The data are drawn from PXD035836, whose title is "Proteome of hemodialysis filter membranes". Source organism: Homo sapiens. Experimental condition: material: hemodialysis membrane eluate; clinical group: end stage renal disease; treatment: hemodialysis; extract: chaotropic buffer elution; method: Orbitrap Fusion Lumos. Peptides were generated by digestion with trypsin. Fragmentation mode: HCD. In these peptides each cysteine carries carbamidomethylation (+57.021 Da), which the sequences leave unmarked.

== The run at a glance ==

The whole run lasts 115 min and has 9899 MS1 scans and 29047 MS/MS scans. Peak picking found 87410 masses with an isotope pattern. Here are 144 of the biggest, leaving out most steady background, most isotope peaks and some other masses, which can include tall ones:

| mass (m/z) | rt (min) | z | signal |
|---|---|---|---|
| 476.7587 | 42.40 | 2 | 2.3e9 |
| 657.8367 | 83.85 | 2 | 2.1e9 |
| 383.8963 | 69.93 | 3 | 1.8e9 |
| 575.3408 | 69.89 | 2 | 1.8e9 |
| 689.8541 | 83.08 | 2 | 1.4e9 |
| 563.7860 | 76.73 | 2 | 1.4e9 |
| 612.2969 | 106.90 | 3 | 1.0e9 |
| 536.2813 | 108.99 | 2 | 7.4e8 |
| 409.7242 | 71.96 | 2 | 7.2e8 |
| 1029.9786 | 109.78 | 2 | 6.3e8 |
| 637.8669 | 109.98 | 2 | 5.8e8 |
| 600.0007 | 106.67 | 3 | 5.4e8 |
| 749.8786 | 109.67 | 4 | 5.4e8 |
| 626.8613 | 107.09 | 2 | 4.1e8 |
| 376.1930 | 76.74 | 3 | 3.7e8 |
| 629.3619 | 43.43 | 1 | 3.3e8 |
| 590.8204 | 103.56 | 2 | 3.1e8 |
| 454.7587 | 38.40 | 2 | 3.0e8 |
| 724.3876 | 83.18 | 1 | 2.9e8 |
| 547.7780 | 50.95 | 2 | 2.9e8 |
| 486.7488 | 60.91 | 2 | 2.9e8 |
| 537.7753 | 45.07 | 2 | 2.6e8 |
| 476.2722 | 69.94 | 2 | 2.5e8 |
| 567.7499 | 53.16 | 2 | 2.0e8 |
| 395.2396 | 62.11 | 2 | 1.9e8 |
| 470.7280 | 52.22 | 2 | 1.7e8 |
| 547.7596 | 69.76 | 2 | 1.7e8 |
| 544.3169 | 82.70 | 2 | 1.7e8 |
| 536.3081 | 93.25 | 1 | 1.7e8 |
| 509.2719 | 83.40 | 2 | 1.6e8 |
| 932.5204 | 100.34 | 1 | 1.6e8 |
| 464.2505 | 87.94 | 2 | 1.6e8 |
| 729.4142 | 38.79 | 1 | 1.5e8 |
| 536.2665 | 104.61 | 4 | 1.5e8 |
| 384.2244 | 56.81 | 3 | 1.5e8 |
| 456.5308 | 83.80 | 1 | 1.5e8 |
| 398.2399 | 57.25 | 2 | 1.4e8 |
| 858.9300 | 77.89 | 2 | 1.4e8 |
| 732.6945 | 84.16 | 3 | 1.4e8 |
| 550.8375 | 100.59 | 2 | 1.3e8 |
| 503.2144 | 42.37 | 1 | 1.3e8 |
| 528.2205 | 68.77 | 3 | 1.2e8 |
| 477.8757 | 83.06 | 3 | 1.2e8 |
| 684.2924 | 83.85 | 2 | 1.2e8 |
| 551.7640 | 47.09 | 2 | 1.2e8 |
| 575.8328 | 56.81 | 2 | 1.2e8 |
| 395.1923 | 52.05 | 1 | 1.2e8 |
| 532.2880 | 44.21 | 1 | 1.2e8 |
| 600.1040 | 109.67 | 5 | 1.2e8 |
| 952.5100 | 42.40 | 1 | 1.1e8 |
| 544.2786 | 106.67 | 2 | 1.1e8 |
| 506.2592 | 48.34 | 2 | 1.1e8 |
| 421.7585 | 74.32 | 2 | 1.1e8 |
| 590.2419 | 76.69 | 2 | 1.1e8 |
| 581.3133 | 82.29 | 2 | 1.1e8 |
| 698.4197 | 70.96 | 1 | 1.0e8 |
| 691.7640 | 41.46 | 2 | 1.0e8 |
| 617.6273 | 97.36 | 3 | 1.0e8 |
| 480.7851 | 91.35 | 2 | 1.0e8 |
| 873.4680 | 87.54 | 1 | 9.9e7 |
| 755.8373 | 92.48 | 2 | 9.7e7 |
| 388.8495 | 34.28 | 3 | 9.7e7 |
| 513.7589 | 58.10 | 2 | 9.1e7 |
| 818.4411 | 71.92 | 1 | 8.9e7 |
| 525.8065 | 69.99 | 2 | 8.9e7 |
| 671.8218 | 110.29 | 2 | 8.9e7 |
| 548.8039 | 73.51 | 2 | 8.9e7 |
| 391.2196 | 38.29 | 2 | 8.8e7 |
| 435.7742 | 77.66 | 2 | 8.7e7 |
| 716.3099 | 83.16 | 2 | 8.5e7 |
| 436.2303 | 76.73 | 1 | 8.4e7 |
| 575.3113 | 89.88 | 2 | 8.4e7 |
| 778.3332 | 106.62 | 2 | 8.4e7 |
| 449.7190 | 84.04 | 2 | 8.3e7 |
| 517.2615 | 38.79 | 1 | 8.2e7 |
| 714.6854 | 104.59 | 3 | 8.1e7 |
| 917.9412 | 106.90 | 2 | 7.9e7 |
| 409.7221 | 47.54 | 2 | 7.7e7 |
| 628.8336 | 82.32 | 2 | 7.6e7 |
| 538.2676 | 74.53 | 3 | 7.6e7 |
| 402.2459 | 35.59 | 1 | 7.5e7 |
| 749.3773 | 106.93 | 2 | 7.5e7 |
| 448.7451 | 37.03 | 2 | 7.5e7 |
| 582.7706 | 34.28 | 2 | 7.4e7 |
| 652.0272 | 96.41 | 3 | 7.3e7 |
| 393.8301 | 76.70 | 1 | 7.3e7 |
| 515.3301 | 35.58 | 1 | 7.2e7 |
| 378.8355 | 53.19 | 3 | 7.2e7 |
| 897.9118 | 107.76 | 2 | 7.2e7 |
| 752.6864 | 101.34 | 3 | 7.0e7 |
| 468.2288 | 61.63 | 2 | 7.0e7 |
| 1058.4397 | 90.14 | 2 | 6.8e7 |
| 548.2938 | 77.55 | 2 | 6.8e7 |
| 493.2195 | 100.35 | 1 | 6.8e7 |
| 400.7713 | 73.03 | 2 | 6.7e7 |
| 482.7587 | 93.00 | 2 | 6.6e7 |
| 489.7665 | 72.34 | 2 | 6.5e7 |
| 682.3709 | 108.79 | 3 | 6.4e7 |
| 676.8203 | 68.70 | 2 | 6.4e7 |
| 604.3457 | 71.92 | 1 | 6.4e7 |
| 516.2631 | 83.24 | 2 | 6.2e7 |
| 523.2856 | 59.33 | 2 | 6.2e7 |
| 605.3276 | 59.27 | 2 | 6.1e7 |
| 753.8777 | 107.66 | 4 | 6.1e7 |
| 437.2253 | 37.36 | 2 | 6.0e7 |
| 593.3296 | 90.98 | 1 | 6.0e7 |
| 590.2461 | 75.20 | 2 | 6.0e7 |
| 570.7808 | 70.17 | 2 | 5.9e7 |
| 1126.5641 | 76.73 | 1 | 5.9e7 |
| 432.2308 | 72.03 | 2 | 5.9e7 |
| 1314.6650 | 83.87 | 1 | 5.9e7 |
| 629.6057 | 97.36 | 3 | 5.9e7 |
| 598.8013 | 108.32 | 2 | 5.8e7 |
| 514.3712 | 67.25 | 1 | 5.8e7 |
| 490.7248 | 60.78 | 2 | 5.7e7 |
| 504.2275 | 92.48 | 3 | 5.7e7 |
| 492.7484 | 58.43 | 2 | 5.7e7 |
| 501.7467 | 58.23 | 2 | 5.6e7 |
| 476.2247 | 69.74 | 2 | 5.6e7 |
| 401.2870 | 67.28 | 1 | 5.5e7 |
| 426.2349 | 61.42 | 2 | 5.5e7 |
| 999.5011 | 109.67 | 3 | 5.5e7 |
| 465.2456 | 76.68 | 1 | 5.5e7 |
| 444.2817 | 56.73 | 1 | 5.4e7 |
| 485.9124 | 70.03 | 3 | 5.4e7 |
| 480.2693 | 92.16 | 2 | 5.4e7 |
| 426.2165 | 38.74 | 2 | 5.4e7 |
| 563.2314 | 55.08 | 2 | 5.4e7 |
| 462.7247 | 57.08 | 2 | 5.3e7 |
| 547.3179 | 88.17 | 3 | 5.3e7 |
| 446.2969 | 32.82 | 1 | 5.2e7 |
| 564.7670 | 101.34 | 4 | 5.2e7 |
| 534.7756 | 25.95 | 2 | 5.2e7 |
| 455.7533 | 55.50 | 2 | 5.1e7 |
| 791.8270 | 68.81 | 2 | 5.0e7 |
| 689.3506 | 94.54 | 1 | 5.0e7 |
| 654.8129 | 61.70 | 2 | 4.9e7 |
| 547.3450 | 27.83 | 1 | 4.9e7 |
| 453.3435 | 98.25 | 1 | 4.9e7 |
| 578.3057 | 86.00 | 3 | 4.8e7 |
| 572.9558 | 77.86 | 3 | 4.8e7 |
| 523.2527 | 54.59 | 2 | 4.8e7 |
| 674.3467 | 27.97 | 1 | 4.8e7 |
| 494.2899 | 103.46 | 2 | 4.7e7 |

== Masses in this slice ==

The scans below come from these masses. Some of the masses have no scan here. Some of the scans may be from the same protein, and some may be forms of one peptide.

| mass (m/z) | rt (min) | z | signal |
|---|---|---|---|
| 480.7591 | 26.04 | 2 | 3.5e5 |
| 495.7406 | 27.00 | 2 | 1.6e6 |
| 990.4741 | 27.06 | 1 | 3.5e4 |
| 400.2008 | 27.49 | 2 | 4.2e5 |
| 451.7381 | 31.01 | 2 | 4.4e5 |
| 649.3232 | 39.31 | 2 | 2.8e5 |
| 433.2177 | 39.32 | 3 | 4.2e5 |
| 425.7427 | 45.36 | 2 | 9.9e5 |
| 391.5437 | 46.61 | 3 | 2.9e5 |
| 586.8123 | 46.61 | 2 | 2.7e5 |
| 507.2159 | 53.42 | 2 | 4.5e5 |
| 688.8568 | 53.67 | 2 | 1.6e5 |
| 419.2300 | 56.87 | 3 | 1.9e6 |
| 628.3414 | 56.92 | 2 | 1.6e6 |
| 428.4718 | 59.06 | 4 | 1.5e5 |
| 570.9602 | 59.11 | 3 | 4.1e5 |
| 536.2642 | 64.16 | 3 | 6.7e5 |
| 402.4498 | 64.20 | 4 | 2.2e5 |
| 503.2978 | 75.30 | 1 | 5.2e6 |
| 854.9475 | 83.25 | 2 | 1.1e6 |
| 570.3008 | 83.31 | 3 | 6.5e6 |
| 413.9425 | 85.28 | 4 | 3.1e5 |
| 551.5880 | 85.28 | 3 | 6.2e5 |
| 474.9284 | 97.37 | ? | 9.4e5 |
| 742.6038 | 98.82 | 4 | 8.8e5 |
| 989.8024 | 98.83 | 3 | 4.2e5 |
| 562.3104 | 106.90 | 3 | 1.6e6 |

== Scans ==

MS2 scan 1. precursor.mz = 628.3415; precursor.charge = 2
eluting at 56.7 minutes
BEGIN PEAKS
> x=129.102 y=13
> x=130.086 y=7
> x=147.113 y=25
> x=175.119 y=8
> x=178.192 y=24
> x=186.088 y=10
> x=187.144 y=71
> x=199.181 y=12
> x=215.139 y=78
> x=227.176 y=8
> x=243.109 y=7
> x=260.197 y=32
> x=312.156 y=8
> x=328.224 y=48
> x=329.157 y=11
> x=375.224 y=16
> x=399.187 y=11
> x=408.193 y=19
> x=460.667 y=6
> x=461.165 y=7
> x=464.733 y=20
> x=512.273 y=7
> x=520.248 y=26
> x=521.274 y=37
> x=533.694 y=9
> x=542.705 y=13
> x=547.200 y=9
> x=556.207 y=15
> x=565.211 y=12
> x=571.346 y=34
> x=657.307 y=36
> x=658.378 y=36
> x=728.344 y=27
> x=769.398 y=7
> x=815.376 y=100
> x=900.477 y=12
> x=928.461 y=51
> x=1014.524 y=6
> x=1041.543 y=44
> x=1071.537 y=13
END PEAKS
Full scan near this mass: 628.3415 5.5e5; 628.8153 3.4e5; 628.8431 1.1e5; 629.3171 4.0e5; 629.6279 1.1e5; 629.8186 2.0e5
Peaks accounted for: 815.38 y8; 215.14 b2; 187.14 a2; 928.46 y9; 328.22 b3; 1041.54 y10; 521.27 y10^2+; 657.31 y6; 728.34 y7; 520.25 y5; 464.73 y9^2+; 408.19 y8^2+; 199.18 internal IL-CO; 329.16 y6^2+; 399.19 y8-H2O^2+; 175.12 y1; 227.18 internal IL; 512.27 y10-H2O^2+
Likeliest peptide: TILISAHGNSSR
Assignment confidence: 0.99
Next best: none in contention
Protein: Bisphosphoglycerate mutase (BPGM, P07738)

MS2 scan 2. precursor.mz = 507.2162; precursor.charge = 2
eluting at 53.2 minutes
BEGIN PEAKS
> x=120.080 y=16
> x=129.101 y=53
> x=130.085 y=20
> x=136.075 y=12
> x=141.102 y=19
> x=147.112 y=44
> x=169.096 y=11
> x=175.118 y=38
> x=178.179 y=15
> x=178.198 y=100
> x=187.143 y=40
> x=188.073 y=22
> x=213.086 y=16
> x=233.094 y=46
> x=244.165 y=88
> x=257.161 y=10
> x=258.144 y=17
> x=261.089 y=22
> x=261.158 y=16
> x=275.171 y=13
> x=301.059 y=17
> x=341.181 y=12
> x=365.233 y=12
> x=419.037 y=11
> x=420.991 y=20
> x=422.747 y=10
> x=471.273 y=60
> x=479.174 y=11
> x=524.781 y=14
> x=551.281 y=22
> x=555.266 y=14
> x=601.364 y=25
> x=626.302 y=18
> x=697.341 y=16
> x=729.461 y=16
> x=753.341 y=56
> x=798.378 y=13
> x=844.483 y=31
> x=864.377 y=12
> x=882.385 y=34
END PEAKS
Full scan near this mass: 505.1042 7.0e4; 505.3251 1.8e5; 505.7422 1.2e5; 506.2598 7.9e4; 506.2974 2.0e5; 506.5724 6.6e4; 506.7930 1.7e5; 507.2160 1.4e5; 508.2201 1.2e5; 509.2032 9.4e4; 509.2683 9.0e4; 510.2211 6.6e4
Peaks accounted for: 753.34 y6; 129.10 y1-H2O; 233.09 a2; 147.11 y1; 882.39 y7; 261.09 b2; 551.28 y4; 130.09 y1-NH3; 258.14 y2-NH3; 120.08 imm F; 275.17 y2; 864.38 y7-H2O; 479.17 internal ESDF; 257.16 y2-H2O
Likeliest peptide: MESDFEQK
Assignment confidence: 0.99
Next best: none in contention
Protein: Protein diaphanous homolog 1 (DIAPH1, O60610)

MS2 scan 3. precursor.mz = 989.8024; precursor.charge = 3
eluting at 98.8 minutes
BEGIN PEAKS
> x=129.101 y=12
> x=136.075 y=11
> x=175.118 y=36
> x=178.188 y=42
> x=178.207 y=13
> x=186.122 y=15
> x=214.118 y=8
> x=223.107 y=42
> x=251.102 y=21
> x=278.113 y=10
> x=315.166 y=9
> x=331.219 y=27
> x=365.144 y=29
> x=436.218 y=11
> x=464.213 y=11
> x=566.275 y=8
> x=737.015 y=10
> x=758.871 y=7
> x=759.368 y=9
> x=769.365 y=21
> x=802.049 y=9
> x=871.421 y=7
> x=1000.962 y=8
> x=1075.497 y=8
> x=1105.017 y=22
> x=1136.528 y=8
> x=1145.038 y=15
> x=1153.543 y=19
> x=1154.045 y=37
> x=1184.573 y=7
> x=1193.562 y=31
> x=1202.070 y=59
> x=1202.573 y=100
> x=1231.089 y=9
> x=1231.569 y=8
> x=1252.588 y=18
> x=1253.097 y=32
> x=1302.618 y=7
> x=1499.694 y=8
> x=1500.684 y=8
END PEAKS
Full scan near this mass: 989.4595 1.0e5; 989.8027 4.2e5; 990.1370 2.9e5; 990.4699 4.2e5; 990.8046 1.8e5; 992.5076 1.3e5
Peaks accounted for: 1202.57 y19^2+ iso1; 1202.07 y19^2+; 223.11 a2; 1154.05 y18^2+ iso1; 175.12 y1; 1253.10 y20^2+ iso1; 1193.56 y19-NH3^2+; 365.14 b3; 331.22 y2; 1105.02 y17^2+; 251.10 b2; 1153.54 y18^2+; 1252.59 y20^2+; 1145.04 y18-NH3^2+; 186.12 internal NV-CO; 136.08 imm Y; 436.22 a4; 464.21 b4; 278.11 internal YN; 315.17 internal NVT; 759.37 b7; 214.12 internal NV; 1499.69 y11-NH3
Likeliest peptide: SYNVTPPPIEESHPYYQEIYNDRR
Assignment confidence: 0.90
Next best: none in contention
Protein: Bisphosphoglycerate mutase (BPGM, P07738)

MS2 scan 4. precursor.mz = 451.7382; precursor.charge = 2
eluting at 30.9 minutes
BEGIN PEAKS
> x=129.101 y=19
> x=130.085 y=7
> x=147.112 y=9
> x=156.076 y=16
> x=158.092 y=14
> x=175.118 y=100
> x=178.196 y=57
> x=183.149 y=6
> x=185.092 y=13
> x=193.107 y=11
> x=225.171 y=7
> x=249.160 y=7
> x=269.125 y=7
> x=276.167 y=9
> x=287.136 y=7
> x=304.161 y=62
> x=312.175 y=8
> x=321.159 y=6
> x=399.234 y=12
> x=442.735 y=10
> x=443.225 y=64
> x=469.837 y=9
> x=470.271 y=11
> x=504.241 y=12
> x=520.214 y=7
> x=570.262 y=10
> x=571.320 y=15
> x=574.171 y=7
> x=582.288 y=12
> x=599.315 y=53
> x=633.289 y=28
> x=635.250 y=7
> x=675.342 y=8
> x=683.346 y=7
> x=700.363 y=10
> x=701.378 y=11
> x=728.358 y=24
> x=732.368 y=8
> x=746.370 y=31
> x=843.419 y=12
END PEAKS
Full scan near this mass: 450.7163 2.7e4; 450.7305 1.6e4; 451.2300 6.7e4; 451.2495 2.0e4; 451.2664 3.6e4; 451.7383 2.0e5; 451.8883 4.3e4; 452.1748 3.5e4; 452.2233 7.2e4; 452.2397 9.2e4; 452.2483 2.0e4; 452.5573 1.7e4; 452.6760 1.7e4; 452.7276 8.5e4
Peaks accounted for: 175.12 y1; 443.23 p-NH3^2+; 304.16 y2; 599.32 b5; 746.37 y6; 633.29 y5; 728.36 b6; 571.32 a5; 158.09 y1-NH3; 504.24 y4; 582.29 b5-NH3; 399.23 b3; 470.27 b4; 442.74 p-H2O^2+; 700.36 a6; 287.14 y2-NH3
Likeliest peptide: RLEAEER
Assignment confidence: 0.95
Next best: none in contention
Protein: Caldesmon (CALD1, Q05682) (or a close relative)

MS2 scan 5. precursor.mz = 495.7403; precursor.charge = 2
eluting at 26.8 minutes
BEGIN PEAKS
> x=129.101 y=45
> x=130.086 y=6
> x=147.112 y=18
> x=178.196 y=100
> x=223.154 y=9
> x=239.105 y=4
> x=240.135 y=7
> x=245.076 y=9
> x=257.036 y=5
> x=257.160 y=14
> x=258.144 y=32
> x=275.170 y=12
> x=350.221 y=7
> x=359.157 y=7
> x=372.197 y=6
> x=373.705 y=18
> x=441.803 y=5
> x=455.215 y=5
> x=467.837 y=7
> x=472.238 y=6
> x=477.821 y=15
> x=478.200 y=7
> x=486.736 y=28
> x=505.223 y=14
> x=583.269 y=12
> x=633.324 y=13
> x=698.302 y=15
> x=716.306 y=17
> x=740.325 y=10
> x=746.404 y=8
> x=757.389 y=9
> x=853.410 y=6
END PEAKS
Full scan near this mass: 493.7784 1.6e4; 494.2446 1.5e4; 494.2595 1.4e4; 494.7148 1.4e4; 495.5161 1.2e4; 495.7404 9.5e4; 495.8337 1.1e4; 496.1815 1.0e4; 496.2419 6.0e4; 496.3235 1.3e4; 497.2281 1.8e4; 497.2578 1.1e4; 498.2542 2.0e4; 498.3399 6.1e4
Peaks accounted for: 129.10 y1-H2O; 258.14 y2-NH3; 486.74 p-H2O^2+; 373.71 y6^2+; 147.11 y1; 716.31 b6; 698.30 b6-H2O; 257.16 y2-H2O; 505.22 y4; 633.32 y5; 275.17 y2; 583.27 b5-H2O; 245.08 b2; 746.40 y6; 359.16 internal KDD; 472.24 internal DLKD; 130.09 y1-NH3
Likeliest peptide: EDLKDDQK
Assignment confidence: 0.99
Next best: none in contention
Protein: Complement C5 (C5, P01031)

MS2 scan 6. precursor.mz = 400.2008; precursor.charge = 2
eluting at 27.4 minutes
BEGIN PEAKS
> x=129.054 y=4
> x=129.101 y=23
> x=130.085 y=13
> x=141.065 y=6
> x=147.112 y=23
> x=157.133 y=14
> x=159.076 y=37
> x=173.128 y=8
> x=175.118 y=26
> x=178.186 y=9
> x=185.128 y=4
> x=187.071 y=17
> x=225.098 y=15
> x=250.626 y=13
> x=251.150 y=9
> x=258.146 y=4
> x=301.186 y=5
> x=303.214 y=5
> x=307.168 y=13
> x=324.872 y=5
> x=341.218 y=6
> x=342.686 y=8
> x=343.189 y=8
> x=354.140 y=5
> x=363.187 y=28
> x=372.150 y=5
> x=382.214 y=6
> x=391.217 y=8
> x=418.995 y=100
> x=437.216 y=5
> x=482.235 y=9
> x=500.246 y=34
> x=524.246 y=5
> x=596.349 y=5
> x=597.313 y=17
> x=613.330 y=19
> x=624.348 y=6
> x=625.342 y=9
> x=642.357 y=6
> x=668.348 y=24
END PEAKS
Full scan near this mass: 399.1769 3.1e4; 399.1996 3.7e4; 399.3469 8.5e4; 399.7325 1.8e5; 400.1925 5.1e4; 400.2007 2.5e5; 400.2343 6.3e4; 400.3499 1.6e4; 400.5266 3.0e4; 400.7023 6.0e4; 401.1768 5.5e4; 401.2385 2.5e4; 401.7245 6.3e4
Peaks accounted for: 159.08 a2; 500.25 y4; 363.19 y3; 129.10 y1-H2O; 147.11 y1; 613.33 y5; 187.07 b2; 225.10 internal HS; 157.13 internal AL-CO; 130.09 y1-NH3; 250.63 y4^2+; 307.17 y5^2+; 482.24 y4-H2O; 251.15 internal LH; 342.69 y6^2+; 354.14 internal HSE; 437.22 b4; 524.25 b5; 185.13 internal AL; 258.15 y2-H2O
Likeliest peptide: DALHSEK
Assignment confidence: 0.99
Next best: none in contention
Protein: Protein diaphanous homolog 1 (DIAPH1, O60610)

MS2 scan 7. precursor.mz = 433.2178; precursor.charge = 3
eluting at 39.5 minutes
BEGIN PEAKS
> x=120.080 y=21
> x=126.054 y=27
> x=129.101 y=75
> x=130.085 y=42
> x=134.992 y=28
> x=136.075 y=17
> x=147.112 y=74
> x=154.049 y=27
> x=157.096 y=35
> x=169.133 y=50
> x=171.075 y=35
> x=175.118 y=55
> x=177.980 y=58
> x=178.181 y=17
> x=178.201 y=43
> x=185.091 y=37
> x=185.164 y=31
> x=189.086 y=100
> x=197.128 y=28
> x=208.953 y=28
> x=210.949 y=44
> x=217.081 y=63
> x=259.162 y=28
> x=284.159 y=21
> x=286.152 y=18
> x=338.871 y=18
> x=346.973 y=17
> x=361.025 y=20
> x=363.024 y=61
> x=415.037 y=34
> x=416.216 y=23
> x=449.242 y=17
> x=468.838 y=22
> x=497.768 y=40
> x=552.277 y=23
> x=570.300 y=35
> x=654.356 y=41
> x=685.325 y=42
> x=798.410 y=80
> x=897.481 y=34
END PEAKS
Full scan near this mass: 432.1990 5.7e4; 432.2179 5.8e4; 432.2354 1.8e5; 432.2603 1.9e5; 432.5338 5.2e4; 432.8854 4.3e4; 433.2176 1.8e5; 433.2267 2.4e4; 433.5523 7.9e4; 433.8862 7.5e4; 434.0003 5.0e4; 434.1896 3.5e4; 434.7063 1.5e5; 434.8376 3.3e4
Peaks accounted for: 189.09 a2; 798.41 y7; 129.10 y1-H2O; 147.11 y1; 217.08 b2; 685.33 y6; 130.09 y1-NH3; 497.77 y9^2+; 570.30 y5; 897.48 y8; 416.22 y4-NH3; 284.16 internal SPV; 449.24 y8^2+
Likeliest peptide: SESPVIDHQGTK
Assignment confidence: 0.99
Next best: none in contention
Protein: Complement C5 (C5, P01031)

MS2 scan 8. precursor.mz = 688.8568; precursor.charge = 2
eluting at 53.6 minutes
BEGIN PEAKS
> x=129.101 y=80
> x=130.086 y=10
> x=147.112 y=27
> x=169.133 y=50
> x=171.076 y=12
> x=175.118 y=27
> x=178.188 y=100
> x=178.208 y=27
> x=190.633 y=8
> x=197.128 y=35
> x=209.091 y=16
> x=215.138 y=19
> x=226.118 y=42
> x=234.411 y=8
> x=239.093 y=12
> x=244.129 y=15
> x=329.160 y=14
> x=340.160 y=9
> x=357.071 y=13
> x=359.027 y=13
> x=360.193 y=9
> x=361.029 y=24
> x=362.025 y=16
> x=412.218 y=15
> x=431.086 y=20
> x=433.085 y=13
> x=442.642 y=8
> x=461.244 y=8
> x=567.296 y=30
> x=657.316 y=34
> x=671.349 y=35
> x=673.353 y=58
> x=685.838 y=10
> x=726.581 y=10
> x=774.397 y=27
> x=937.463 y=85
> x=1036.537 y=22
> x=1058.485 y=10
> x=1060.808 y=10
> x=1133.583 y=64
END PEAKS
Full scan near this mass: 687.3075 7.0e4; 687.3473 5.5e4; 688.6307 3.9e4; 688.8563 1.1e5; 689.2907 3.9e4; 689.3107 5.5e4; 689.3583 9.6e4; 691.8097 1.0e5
Peaks accounted for: 937.46 y8; 129.10 y1-H2O; 1133.58 y10; 673.35 y6; 226.12 b2-H2O; 567.30 y10^2+; 147.11 y1; 774.40 y7; 1036.54 y9; 244.13 b2; 130.09 y1-NH3; 360.19 internal PVY
Likeliest peptide: DKPVYTPDQSVK
Assignment confidence: 0.99
Next best: none in contention
Protein: Complement C5 (C5, P01031)

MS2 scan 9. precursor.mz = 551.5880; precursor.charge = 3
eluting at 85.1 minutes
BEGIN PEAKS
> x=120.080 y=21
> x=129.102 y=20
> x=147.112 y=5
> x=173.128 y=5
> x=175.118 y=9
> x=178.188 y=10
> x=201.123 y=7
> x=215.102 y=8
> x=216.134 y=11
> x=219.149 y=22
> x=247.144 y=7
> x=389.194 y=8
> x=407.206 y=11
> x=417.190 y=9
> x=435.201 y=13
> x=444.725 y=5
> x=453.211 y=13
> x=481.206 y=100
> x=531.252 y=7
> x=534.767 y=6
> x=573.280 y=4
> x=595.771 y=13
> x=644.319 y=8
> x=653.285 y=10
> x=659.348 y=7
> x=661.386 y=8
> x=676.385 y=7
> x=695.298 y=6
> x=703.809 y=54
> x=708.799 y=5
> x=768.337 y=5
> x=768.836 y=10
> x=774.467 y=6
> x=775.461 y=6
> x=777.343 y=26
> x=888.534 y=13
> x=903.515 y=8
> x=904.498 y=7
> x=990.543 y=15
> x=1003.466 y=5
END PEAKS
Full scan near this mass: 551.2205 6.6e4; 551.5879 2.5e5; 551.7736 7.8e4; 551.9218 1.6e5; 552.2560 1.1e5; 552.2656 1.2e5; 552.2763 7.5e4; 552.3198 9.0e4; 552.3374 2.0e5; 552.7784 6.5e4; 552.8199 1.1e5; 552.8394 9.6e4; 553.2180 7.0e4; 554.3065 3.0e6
Peaks accounted for: 703.81 y11^2+; 777.34 y12^2+; 219.15 a2; 120.08 imm F; 595.77 y9^2+; 653.29 y10^2+; 768.84 y12-NH3^2+; 175.12 y1; 531.25 y8^2+; 247.14 b2; 695.30 y11-NH3^2+; 768.34 y12-H2O^2+
Likeliest peptide: VFTDEMAHFDRER
Assignment confidence: 0.99
Next best: none in contention
Protein: Catalase (CAT, P04040)

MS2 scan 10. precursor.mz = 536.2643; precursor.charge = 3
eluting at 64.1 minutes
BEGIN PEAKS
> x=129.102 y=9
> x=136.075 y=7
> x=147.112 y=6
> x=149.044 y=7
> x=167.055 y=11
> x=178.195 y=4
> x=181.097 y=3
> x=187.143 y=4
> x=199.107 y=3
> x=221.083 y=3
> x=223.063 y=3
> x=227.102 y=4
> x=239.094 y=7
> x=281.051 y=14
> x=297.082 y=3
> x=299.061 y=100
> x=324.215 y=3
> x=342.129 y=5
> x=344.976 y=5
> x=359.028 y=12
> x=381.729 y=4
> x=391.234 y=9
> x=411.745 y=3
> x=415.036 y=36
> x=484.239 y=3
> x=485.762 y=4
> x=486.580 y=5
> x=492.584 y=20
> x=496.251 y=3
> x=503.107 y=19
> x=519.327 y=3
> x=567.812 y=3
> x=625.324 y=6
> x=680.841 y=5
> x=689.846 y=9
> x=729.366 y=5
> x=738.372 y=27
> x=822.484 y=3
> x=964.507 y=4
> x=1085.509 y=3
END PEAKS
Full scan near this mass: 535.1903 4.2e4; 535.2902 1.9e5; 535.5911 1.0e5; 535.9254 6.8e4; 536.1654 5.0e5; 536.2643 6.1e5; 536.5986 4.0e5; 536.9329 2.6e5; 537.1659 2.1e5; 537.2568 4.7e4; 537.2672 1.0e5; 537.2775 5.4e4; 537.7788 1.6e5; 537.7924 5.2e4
Peaks accounted for: 738.37 y13^2+; 492.58 y13^3+; 129.10 y1-H2O; 689.85 y12^2+; 391.23 y3; 147.11 y1; 625.32 y11^2+; 729.37 y13-H2O^2+; 680.84 y12-H2O^2+; 342.13 internal PED; 964.51 y8; 381.73 y6^2+; 567.81 y10^2+; 324.22 y5^2+; 519.33 y4
Likeliest peptide: MPEDGLSDDKKPFK
Assignment confidence: 0.99
Next best: none in contention
Protein: Caldesmon (CALD1, Q05682)

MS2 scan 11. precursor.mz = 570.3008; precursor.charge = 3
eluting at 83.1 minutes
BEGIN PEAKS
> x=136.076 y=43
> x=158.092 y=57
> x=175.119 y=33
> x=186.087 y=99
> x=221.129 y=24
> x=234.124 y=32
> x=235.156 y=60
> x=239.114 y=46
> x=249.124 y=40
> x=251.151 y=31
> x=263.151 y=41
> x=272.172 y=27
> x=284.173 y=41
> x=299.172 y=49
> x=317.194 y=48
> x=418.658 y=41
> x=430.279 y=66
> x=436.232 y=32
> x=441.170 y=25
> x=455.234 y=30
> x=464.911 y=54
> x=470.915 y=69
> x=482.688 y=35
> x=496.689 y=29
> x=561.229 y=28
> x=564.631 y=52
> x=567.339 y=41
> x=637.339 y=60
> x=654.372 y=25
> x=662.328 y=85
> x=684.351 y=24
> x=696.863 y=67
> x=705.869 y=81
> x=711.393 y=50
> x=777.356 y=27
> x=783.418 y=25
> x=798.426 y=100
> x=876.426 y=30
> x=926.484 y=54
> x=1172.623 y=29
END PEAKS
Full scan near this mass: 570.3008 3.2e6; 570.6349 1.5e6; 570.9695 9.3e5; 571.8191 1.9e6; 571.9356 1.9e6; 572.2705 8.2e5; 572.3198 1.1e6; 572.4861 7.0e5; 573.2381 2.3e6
Peaks accounted for: 798.43 y8; 186.09 b2; 705.87 y13^2+; 470.92 y13^3+; 696.86 b13^2+; 430.28 y4; 637.34 y12^2+; 158.09 a2; 926.48 y9; 564.63 p-NH3^3+; 711.39 y7; 299.17 b3; 317.19 y3; 239.11 internal HT; 567.34 y5; 284.17 y5^2+; 249.12 internal TF; 175.12 y1; 436.23 b4; 251.15 internal IH; 455.23 y9-NH3^2+; 1172.62 y11; 783.42 b7; 654.37 y6; 221.13 internal TF-CO; 684.35 b6
Likeliest peptide: NAIHTFVQSGSHLAAR
Assignment confidence: 0.99
Next best: none in contention
Protein: Catalase (CAT, P04040)

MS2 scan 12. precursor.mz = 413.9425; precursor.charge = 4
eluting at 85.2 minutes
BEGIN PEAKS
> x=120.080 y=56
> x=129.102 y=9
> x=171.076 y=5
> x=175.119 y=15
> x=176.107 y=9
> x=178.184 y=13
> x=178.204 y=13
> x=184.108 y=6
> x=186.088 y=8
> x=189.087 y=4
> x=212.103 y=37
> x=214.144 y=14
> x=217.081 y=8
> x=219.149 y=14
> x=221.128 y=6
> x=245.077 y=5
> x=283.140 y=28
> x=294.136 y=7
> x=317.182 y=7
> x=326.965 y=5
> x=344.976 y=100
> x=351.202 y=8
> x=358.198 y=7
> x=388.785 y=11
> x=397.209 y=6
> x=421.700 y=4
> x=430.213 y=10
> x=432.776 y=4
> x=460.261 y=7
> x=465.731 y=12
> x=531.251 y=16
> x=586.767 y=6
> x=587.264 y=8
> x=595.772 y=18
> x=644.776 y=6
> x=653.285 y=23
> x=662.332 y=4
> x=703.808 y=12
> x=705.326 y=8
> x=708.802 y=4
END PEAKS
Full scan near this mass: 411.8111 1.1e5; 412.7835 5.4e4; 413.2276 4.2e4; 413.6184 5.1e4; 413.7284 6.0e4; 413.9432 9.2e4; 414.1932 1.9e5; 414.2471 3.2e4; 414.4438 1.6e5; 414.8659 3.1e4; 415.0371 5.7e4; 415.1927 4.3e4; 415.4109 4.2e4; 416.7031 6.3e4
Same neutral mass as scan 9, at another charge and at about the same time. Recurring here: that scan's y1, y8^2+, y9^2+, y10^2+ and y11^2+.
Peaks accounted for: 120.08 imm F; 653.29 y10^2+; 595.77 y9^2+; 531.25 y8^2+; 175.12 y1; 219.15 a2; 465.73 y7^2+; 703.81 y11^2+; 430.21 y6^2+; 705.33 y5-NH3; 587.26 y9-NH3^2+; 460.26 y3; 586.77 y9-H2O^2+; 644.78 y10-NH3^2+; 421.70 y6-NH3^2+
Likeliest peptide: VFTDEMAHFDRER
Assignment confidence: 0.99
Next best: none in contention
Protein: Catalase (CAT, P04040)

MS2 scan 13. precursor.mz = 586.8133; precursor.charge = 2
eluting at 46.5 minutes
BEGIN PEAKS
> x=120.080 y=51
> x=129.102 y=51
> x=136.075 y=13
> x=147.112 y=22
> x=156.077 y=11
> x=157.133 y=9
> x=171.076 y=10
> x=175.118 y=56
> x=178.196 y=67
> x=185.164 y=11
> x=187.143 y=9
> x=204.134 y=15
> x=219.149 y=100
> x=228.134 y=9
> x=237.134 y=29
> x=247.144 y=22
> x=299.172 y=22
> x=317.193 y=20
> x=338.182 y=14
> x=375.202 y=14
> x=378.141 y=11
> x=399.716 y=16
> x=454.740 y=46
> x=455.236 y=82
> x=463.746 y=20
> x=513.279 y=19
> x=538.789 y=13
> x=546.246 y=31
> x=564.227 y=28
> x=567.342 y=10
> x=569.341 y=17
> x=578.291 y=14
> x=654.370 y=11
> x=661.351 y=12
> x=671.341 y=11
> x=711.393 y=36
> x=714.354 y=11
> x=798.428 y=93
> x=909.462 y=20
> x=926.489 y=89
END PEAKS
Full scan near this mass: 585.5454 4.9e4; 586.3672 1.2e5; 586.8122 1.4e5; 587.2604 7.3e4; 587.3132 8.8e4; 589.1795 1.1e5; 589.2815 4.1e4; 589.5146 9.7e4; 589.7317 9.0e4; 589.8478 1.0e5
Against scan 11, this peptide measures about 536.27 Da lighter. Shared peaks include scan 11's y1, y3, y5, y6, y7, y8 and y9. Shifted by that mass: that scan's b7 to 247.14 (b2 here).
Peaks accounted for: 219.15 a2; 798.43 y8; 926.49 y9; 455.24 b9-H2O^2+; 175.12 y1; 120.08 imm F; 454.74 y9-H2O^2+; 711.39 y7; 247.14 b2; 909.46 b9-H2O; 317.19 y3; 463.75 y9^2+; 513.28 y10^2+; 399.72 y8^2+; 375.20 b3; 338.18 internal SHL; 578.29 p-NH3^2+; 654.37 y6; 567.34 y5; 228.13 internal VQ
Likeliest peptide: FVQSGSHLAAR
Assignment confidence: 0.99
Next best: none in contention
Protein: Catalase (CAT, P04040)

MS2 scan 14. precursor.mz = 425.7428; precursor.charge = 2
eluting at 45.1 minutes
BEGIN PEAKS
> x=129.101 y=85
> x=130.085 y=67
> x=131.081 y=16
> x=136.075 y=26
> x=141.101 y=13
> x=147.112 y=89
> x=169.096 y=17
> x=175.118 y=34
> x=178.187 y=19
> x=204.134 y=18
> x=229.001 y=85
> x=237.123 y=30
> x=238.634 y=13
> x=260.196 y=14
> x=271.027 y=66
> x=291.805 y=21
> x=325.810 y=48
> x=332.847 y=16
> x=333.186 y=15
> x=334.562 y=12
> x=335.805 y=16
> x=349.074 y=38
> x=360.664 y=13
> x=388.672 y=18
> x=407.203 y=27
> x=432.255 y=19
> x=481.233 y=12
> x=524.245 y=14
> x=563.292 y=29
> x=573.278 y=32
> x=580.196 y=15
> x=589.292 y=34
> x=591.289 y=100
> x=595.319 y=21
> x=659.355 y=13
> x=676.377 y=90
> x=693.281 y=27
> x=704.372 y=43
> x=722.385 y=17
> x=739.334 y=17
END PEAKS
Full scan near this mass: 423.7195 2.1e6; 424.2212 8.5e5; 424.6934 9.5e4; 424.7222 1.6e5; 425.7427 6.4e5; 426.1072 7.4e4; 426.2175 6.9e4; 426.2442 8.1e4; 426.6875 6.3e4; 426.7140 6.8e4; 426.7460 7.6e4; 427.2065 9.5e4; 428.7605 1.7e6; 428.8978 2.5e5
Peaks accounted for: 591.29 b5; 676.38 a6; 147.11 y1; 129.10 y1-H2O; 130.09 y1-NH3; 704.37 b6; 573.28 b5-H2O; 563.29 a5; 407.20 b3; 136.08 imm Y; 260.20 y2
Likeliest peptide: RYSPSLK
Assignment confidence: 0.40
Next best: RSYPSLK, probability 0.35
Different peptides fit this precursor.
Protein: Immunoglobulin heavy variable 2-5 (IGHV2-5, P01817), if the peptide is right

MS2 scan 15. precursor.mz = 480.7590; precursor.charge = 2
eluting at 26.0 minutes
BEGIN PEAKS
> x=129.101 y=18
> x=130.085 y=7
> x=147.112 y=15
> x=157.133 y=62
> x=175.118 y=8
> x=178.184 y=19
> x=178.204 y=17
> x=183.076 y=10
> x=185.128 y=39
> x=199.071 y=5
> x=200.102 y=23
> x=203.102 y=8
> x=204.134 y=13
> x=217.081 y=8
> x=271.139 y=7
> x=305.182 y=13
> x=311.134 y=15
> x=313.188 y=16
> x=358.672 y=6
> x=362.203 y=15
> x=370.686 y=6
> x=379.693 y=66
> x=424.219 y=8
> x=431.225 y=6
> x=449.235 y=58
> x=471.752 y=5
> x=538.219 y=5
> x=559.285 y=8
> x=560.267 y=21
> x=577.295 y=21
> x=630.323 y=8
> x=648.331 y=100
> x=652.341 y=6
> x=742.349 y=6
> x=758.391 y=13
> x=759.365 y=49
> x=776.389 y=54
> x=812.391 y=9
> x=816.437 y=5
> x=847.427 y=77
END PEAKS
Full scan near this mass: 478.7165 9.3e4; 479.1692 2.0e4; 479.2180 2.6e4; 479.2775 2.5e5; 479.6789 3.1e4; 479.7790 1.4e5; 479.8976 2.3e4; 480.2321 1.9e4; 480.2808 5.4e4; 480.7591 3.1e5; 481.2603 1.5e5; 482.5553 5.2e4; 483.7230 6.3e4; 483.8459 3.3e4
Peaks accounted for: 648.33 y7; 847.43 y9; 379.69 y8-H2O^2+; 157.13 a2; 449.24 y5; 776.39 y8; 759.37 y8-NH3; 185.13 b2; 200.10 internal AQ; 577.30 y6; 560.27 y6-NH3; 129.10 y1-H2O; 313.19 b3; 147.11 y1; 362.20 y4; 305.18 y3; 204.13 y2; 630.32 y7-H2O; 424.22 y9^2+; 559.29 y6-H2O; 130.09 y1-NH3; 271.14 internal AQA; 431.23 y5-H2O; 471.75 p-H2O^2+
Likeliest peptide: IAQAQSGTGK
Assignment confidence: 0.99
Next best: none in contention
Protein: Eukaryotic initiation factor 4A-I (EIF4A1, P60842) (or a close relative)

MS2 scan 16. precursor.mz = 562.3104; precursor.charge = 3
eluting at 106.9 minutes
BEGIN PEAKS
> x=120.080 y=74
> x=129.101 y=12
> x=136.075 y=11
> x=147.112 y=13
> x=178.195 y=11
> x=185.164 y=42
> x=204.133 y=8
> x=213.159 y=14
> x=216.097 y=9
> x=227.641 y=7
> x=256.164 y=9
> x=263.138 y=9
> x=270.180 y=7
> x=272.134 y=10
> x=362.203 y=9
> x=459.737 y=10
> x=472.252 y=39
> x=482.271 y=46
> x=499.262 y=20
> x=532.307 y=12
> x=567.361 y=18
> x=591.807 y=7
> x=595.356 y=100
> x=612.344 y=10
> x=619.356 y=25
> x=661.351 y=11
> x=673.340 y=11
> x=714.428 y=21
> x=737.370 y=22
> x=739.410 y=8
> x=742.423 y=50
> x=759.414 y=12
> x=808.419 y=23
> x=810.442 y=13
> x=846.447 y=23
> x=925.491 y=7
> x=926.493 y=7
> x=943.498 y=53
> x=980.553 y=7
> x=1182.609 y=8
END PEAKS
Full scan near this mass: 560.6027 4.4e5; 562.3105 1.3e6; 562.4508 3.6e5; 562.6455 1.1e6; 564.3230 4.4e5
Peaks accounted for: 595.36 b5; 120.08 imm F; 943.50 y8; 742.42 b6; 482.27 b4; 472.25 y8^2+; 846.45 y7; 714.43 a6; 499.26 y4; 567.36 a5; 147.11 y1; 759.41 y6; 129.10 y1-H2O; 612.34 y5; 272.13 b2; 216.10 internal SQ; 362.20 y3; 926.49 y8-H2O iso1; 925.49 y8-H2O
Likeliest peptide: RDPILFPSFIHSQK
Assignment confidence: 0.99
Next best: none in contention
Protein: Catalase (CAT, P04040)

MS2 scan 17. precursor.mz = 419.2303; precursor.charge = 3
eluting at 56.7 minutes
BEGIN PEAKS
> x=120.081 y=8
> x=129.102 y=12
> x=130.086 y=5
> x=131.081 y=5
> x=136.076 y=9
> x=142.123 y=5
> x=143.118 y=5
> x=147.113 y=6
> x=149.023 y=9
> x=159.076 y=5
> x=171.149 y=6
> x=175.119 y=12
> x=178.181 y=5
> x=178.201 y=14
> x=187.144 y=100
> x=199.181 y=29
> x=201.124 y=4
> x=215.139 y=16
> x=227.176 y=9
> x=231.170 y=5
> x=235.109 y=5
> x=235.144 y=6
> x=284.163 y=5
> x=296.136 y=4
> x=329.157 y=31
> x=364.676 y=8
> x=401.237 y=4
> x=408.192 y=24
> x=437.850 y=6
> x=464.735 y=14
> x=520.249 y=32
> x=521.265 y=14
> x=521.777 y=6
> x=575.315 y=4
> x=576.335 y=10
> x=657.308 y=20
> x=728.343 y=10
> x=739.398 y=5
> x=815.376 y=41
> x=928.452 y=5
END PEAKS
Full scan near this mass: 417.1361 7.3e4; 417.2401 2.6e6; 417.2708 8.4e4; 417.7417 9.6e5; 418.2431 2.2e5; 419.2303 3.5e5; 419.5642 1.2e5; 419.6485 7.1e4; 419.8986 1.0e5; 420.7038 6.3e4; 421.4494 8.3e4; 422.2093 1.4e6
The same neutral mass as scan 1, in a different charge state and at about the same time. Shared peaks include scan 1's y5, y6, y6^2+, y7, y8, y8^2+, y9 and y9^2+.
Peaks accounted for: 187.14 a2; 815.38 y8; 520.25 y5; 329.16 y6^2+; 199.18 internal IL-CO; 408.19 y8^2+; 657.31 y6; 215.14 b2; 464.74 y9^2+; 175.12 y1; 728.34 y7; 227.18 internal IL; 364.68 y7^2+; 131.08 internal SA-CO; 159.08 internal SA; 928.45 y9; 201.12 internal IS; 296.14 internal SAH
Likeliest peptide: TILISAHGNSSR
Assignment confidence: 0.99
Next best: none in contention
Protein: Bisphosphoglycerate mutase (BPGM, P07738)

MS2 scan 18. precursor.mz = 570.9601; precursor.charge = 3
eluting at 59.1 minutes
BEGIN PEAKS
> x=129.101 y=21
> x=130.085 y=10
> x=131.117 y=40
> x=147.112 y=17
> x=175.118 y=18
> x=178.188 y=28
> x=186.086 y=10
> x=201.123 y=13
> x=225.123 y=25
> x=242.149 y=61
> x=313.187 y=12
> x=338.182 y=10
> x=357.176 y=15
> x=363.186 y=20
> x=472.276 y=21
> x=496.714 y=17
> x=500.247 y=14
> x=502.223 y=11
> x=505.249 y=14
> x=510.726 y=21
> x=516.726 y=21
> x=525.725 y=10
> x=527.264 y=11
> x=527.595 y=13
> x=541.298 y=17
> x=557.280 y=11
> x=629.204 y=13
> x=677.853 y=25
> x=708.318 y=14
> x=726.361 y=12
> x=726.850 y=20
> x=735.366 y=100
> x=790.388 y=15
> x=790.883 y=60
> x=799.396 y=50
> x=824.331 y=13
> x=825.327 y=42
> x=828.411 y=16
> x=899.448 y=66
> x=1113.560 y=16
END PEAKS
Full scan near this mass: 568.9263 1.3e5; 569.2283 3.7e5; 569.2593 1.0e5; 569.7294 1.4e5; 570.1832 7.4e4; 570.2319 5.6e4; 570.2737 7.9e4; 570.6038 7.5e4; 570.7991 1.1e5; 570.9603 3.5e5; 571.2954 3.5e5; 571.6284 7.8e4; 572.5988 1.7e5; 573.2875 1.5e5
Compared with scan 6, this peptide measures about 911.47 Da heavier. The peaks in common include scan 6's y1, y3 and y4.
Peaks accounted for: 735.37 y13^2+; 242.15 b2; 790.88 y14-NH3^2+; 799.40 y7; 225.12 b2-NH3; 677.85 y12^2+; 129.10 y1-H2O; 363.19 y3; 726.85 y13-NH3^2+; 147.11 y1; 1113.56 y10; 790.39 y14-H2O^2+; 357.18 b3; 505.25 b9-H2O^2+; 500.25 y4; 726.36 y13-H2O^2+; 557.28 y10^2+; 130.09 y1-NH3; 186.09 internal QG; 338.18 internal LHS
Likeliest peptide: LQDLQGEKDALHSEK
Assignment confidence: 0.99
Next best: none in contention
Protein: Protein diaphanous homolog 1 (DIAPH1, O60610)

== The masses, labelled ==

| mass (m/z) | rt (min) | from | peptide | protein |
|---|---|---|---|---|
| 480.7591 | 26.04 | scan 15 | IAQAQSGTGK | EIF4A1 (or a close relative) |
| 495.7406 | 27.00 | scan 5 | EDLKDDQK | C5 |
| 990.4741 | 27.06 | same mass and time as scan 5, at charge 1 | EDLKDDQK | C5 |
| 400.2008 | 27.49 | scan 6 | DALHSEK | DIAPH1 |
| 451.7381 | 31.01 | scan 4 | RLEAEER | CALD1 (or a close relative) |
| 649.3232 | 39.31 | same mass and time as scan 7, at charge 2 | SESPVIDHQGTK | C5 |
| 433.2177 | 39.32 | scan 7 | SESPVIDHQGTK | C5 |
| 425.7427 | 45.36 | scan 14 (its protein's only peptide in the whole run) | RYSPSLK (only a guess) | IGHV2-5, if the peptide is right (rests on one peptide) |
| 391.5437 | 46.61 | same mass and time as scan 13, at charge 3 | FVQSGSHLAAR | CAT |
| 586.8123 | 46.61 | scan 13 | FVQSGSHLAAR | CAT |
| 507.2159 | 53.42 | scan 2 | MESDFEQK | DIAPH1 |
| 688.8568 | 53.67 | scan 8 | DKPVYTPDQSVK | C5 |
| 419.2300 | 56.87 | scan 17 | TILISAHGNSSR | BPGM |
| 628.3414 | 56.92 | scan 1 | TILISAHGNSSR | BPGM |
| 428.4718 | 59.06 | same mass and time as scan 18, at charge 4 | LQDLQGEKDALHSEK | DIAPH1 |
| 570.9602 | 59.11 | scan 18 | LQDLQGEKDALHSEK | DIAPH1 |
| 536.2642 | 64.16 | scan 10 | MPEDGLSDDKKPFK | CALD1 |
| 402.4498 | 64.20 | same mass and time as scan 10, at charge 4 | MPEDGLSDDKKPFK | CALD1 |
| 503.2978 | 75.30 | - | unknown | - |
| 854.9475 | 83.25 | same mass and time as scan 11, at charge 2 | NAIHTFVQSGSHLAAR | CAT |
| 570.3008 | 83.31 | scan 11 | NAIHTFVQSGSHLAAR | CAT |
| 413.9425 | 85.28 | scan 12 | VFTDEMAHFDRER | CAT |
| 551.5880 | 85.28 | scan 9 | VFTDEMAHFDRER | CAT |
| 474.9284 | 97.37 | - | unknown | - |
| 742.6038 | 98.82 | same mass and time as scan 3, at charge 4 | SYNVTPPPIEESHPYYQEIYNDRR | BPGM |
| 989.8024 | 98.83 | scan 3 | SYNVTPPPIEESHPYYQEIYNDRR | BPGM |
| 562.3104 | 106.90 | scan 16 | RDPILFPSFIHSQK | CAT |

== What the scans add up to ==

- Scans 1, 3 and 17: 2 peptides of Bisphosphoglycerate mutase (BPGM, P07738). These scans cover residues 118-141 and 182-193 of its 259 residues.
- Scans 2, 6 and 18: 3 peptides of Protein diaphanous homolog 1 (DIAPH1, O60610). These scans cover residues 505-527 of its 1272 residues.
- Scans 4 and 10: 2 peptides of Caldesmon (CALD1, Q05682). These scans cover residues 271-277 and 622-635 of its 793 residues. 1 of the peptides could also come from a close relative.
- Scans 5, 7 and 8: 3 peptides of Complement C5 (C5, P01031). These scans cover residues 131-142, 273-280 and 868-879 of its 1676 residues.
- Scans 9, 11, 12, 13 and 16: 4 peptides of Catalase (CAT, P04040). These scans cover residues 56-68, 156-169 and 507-522 of its 527 residues.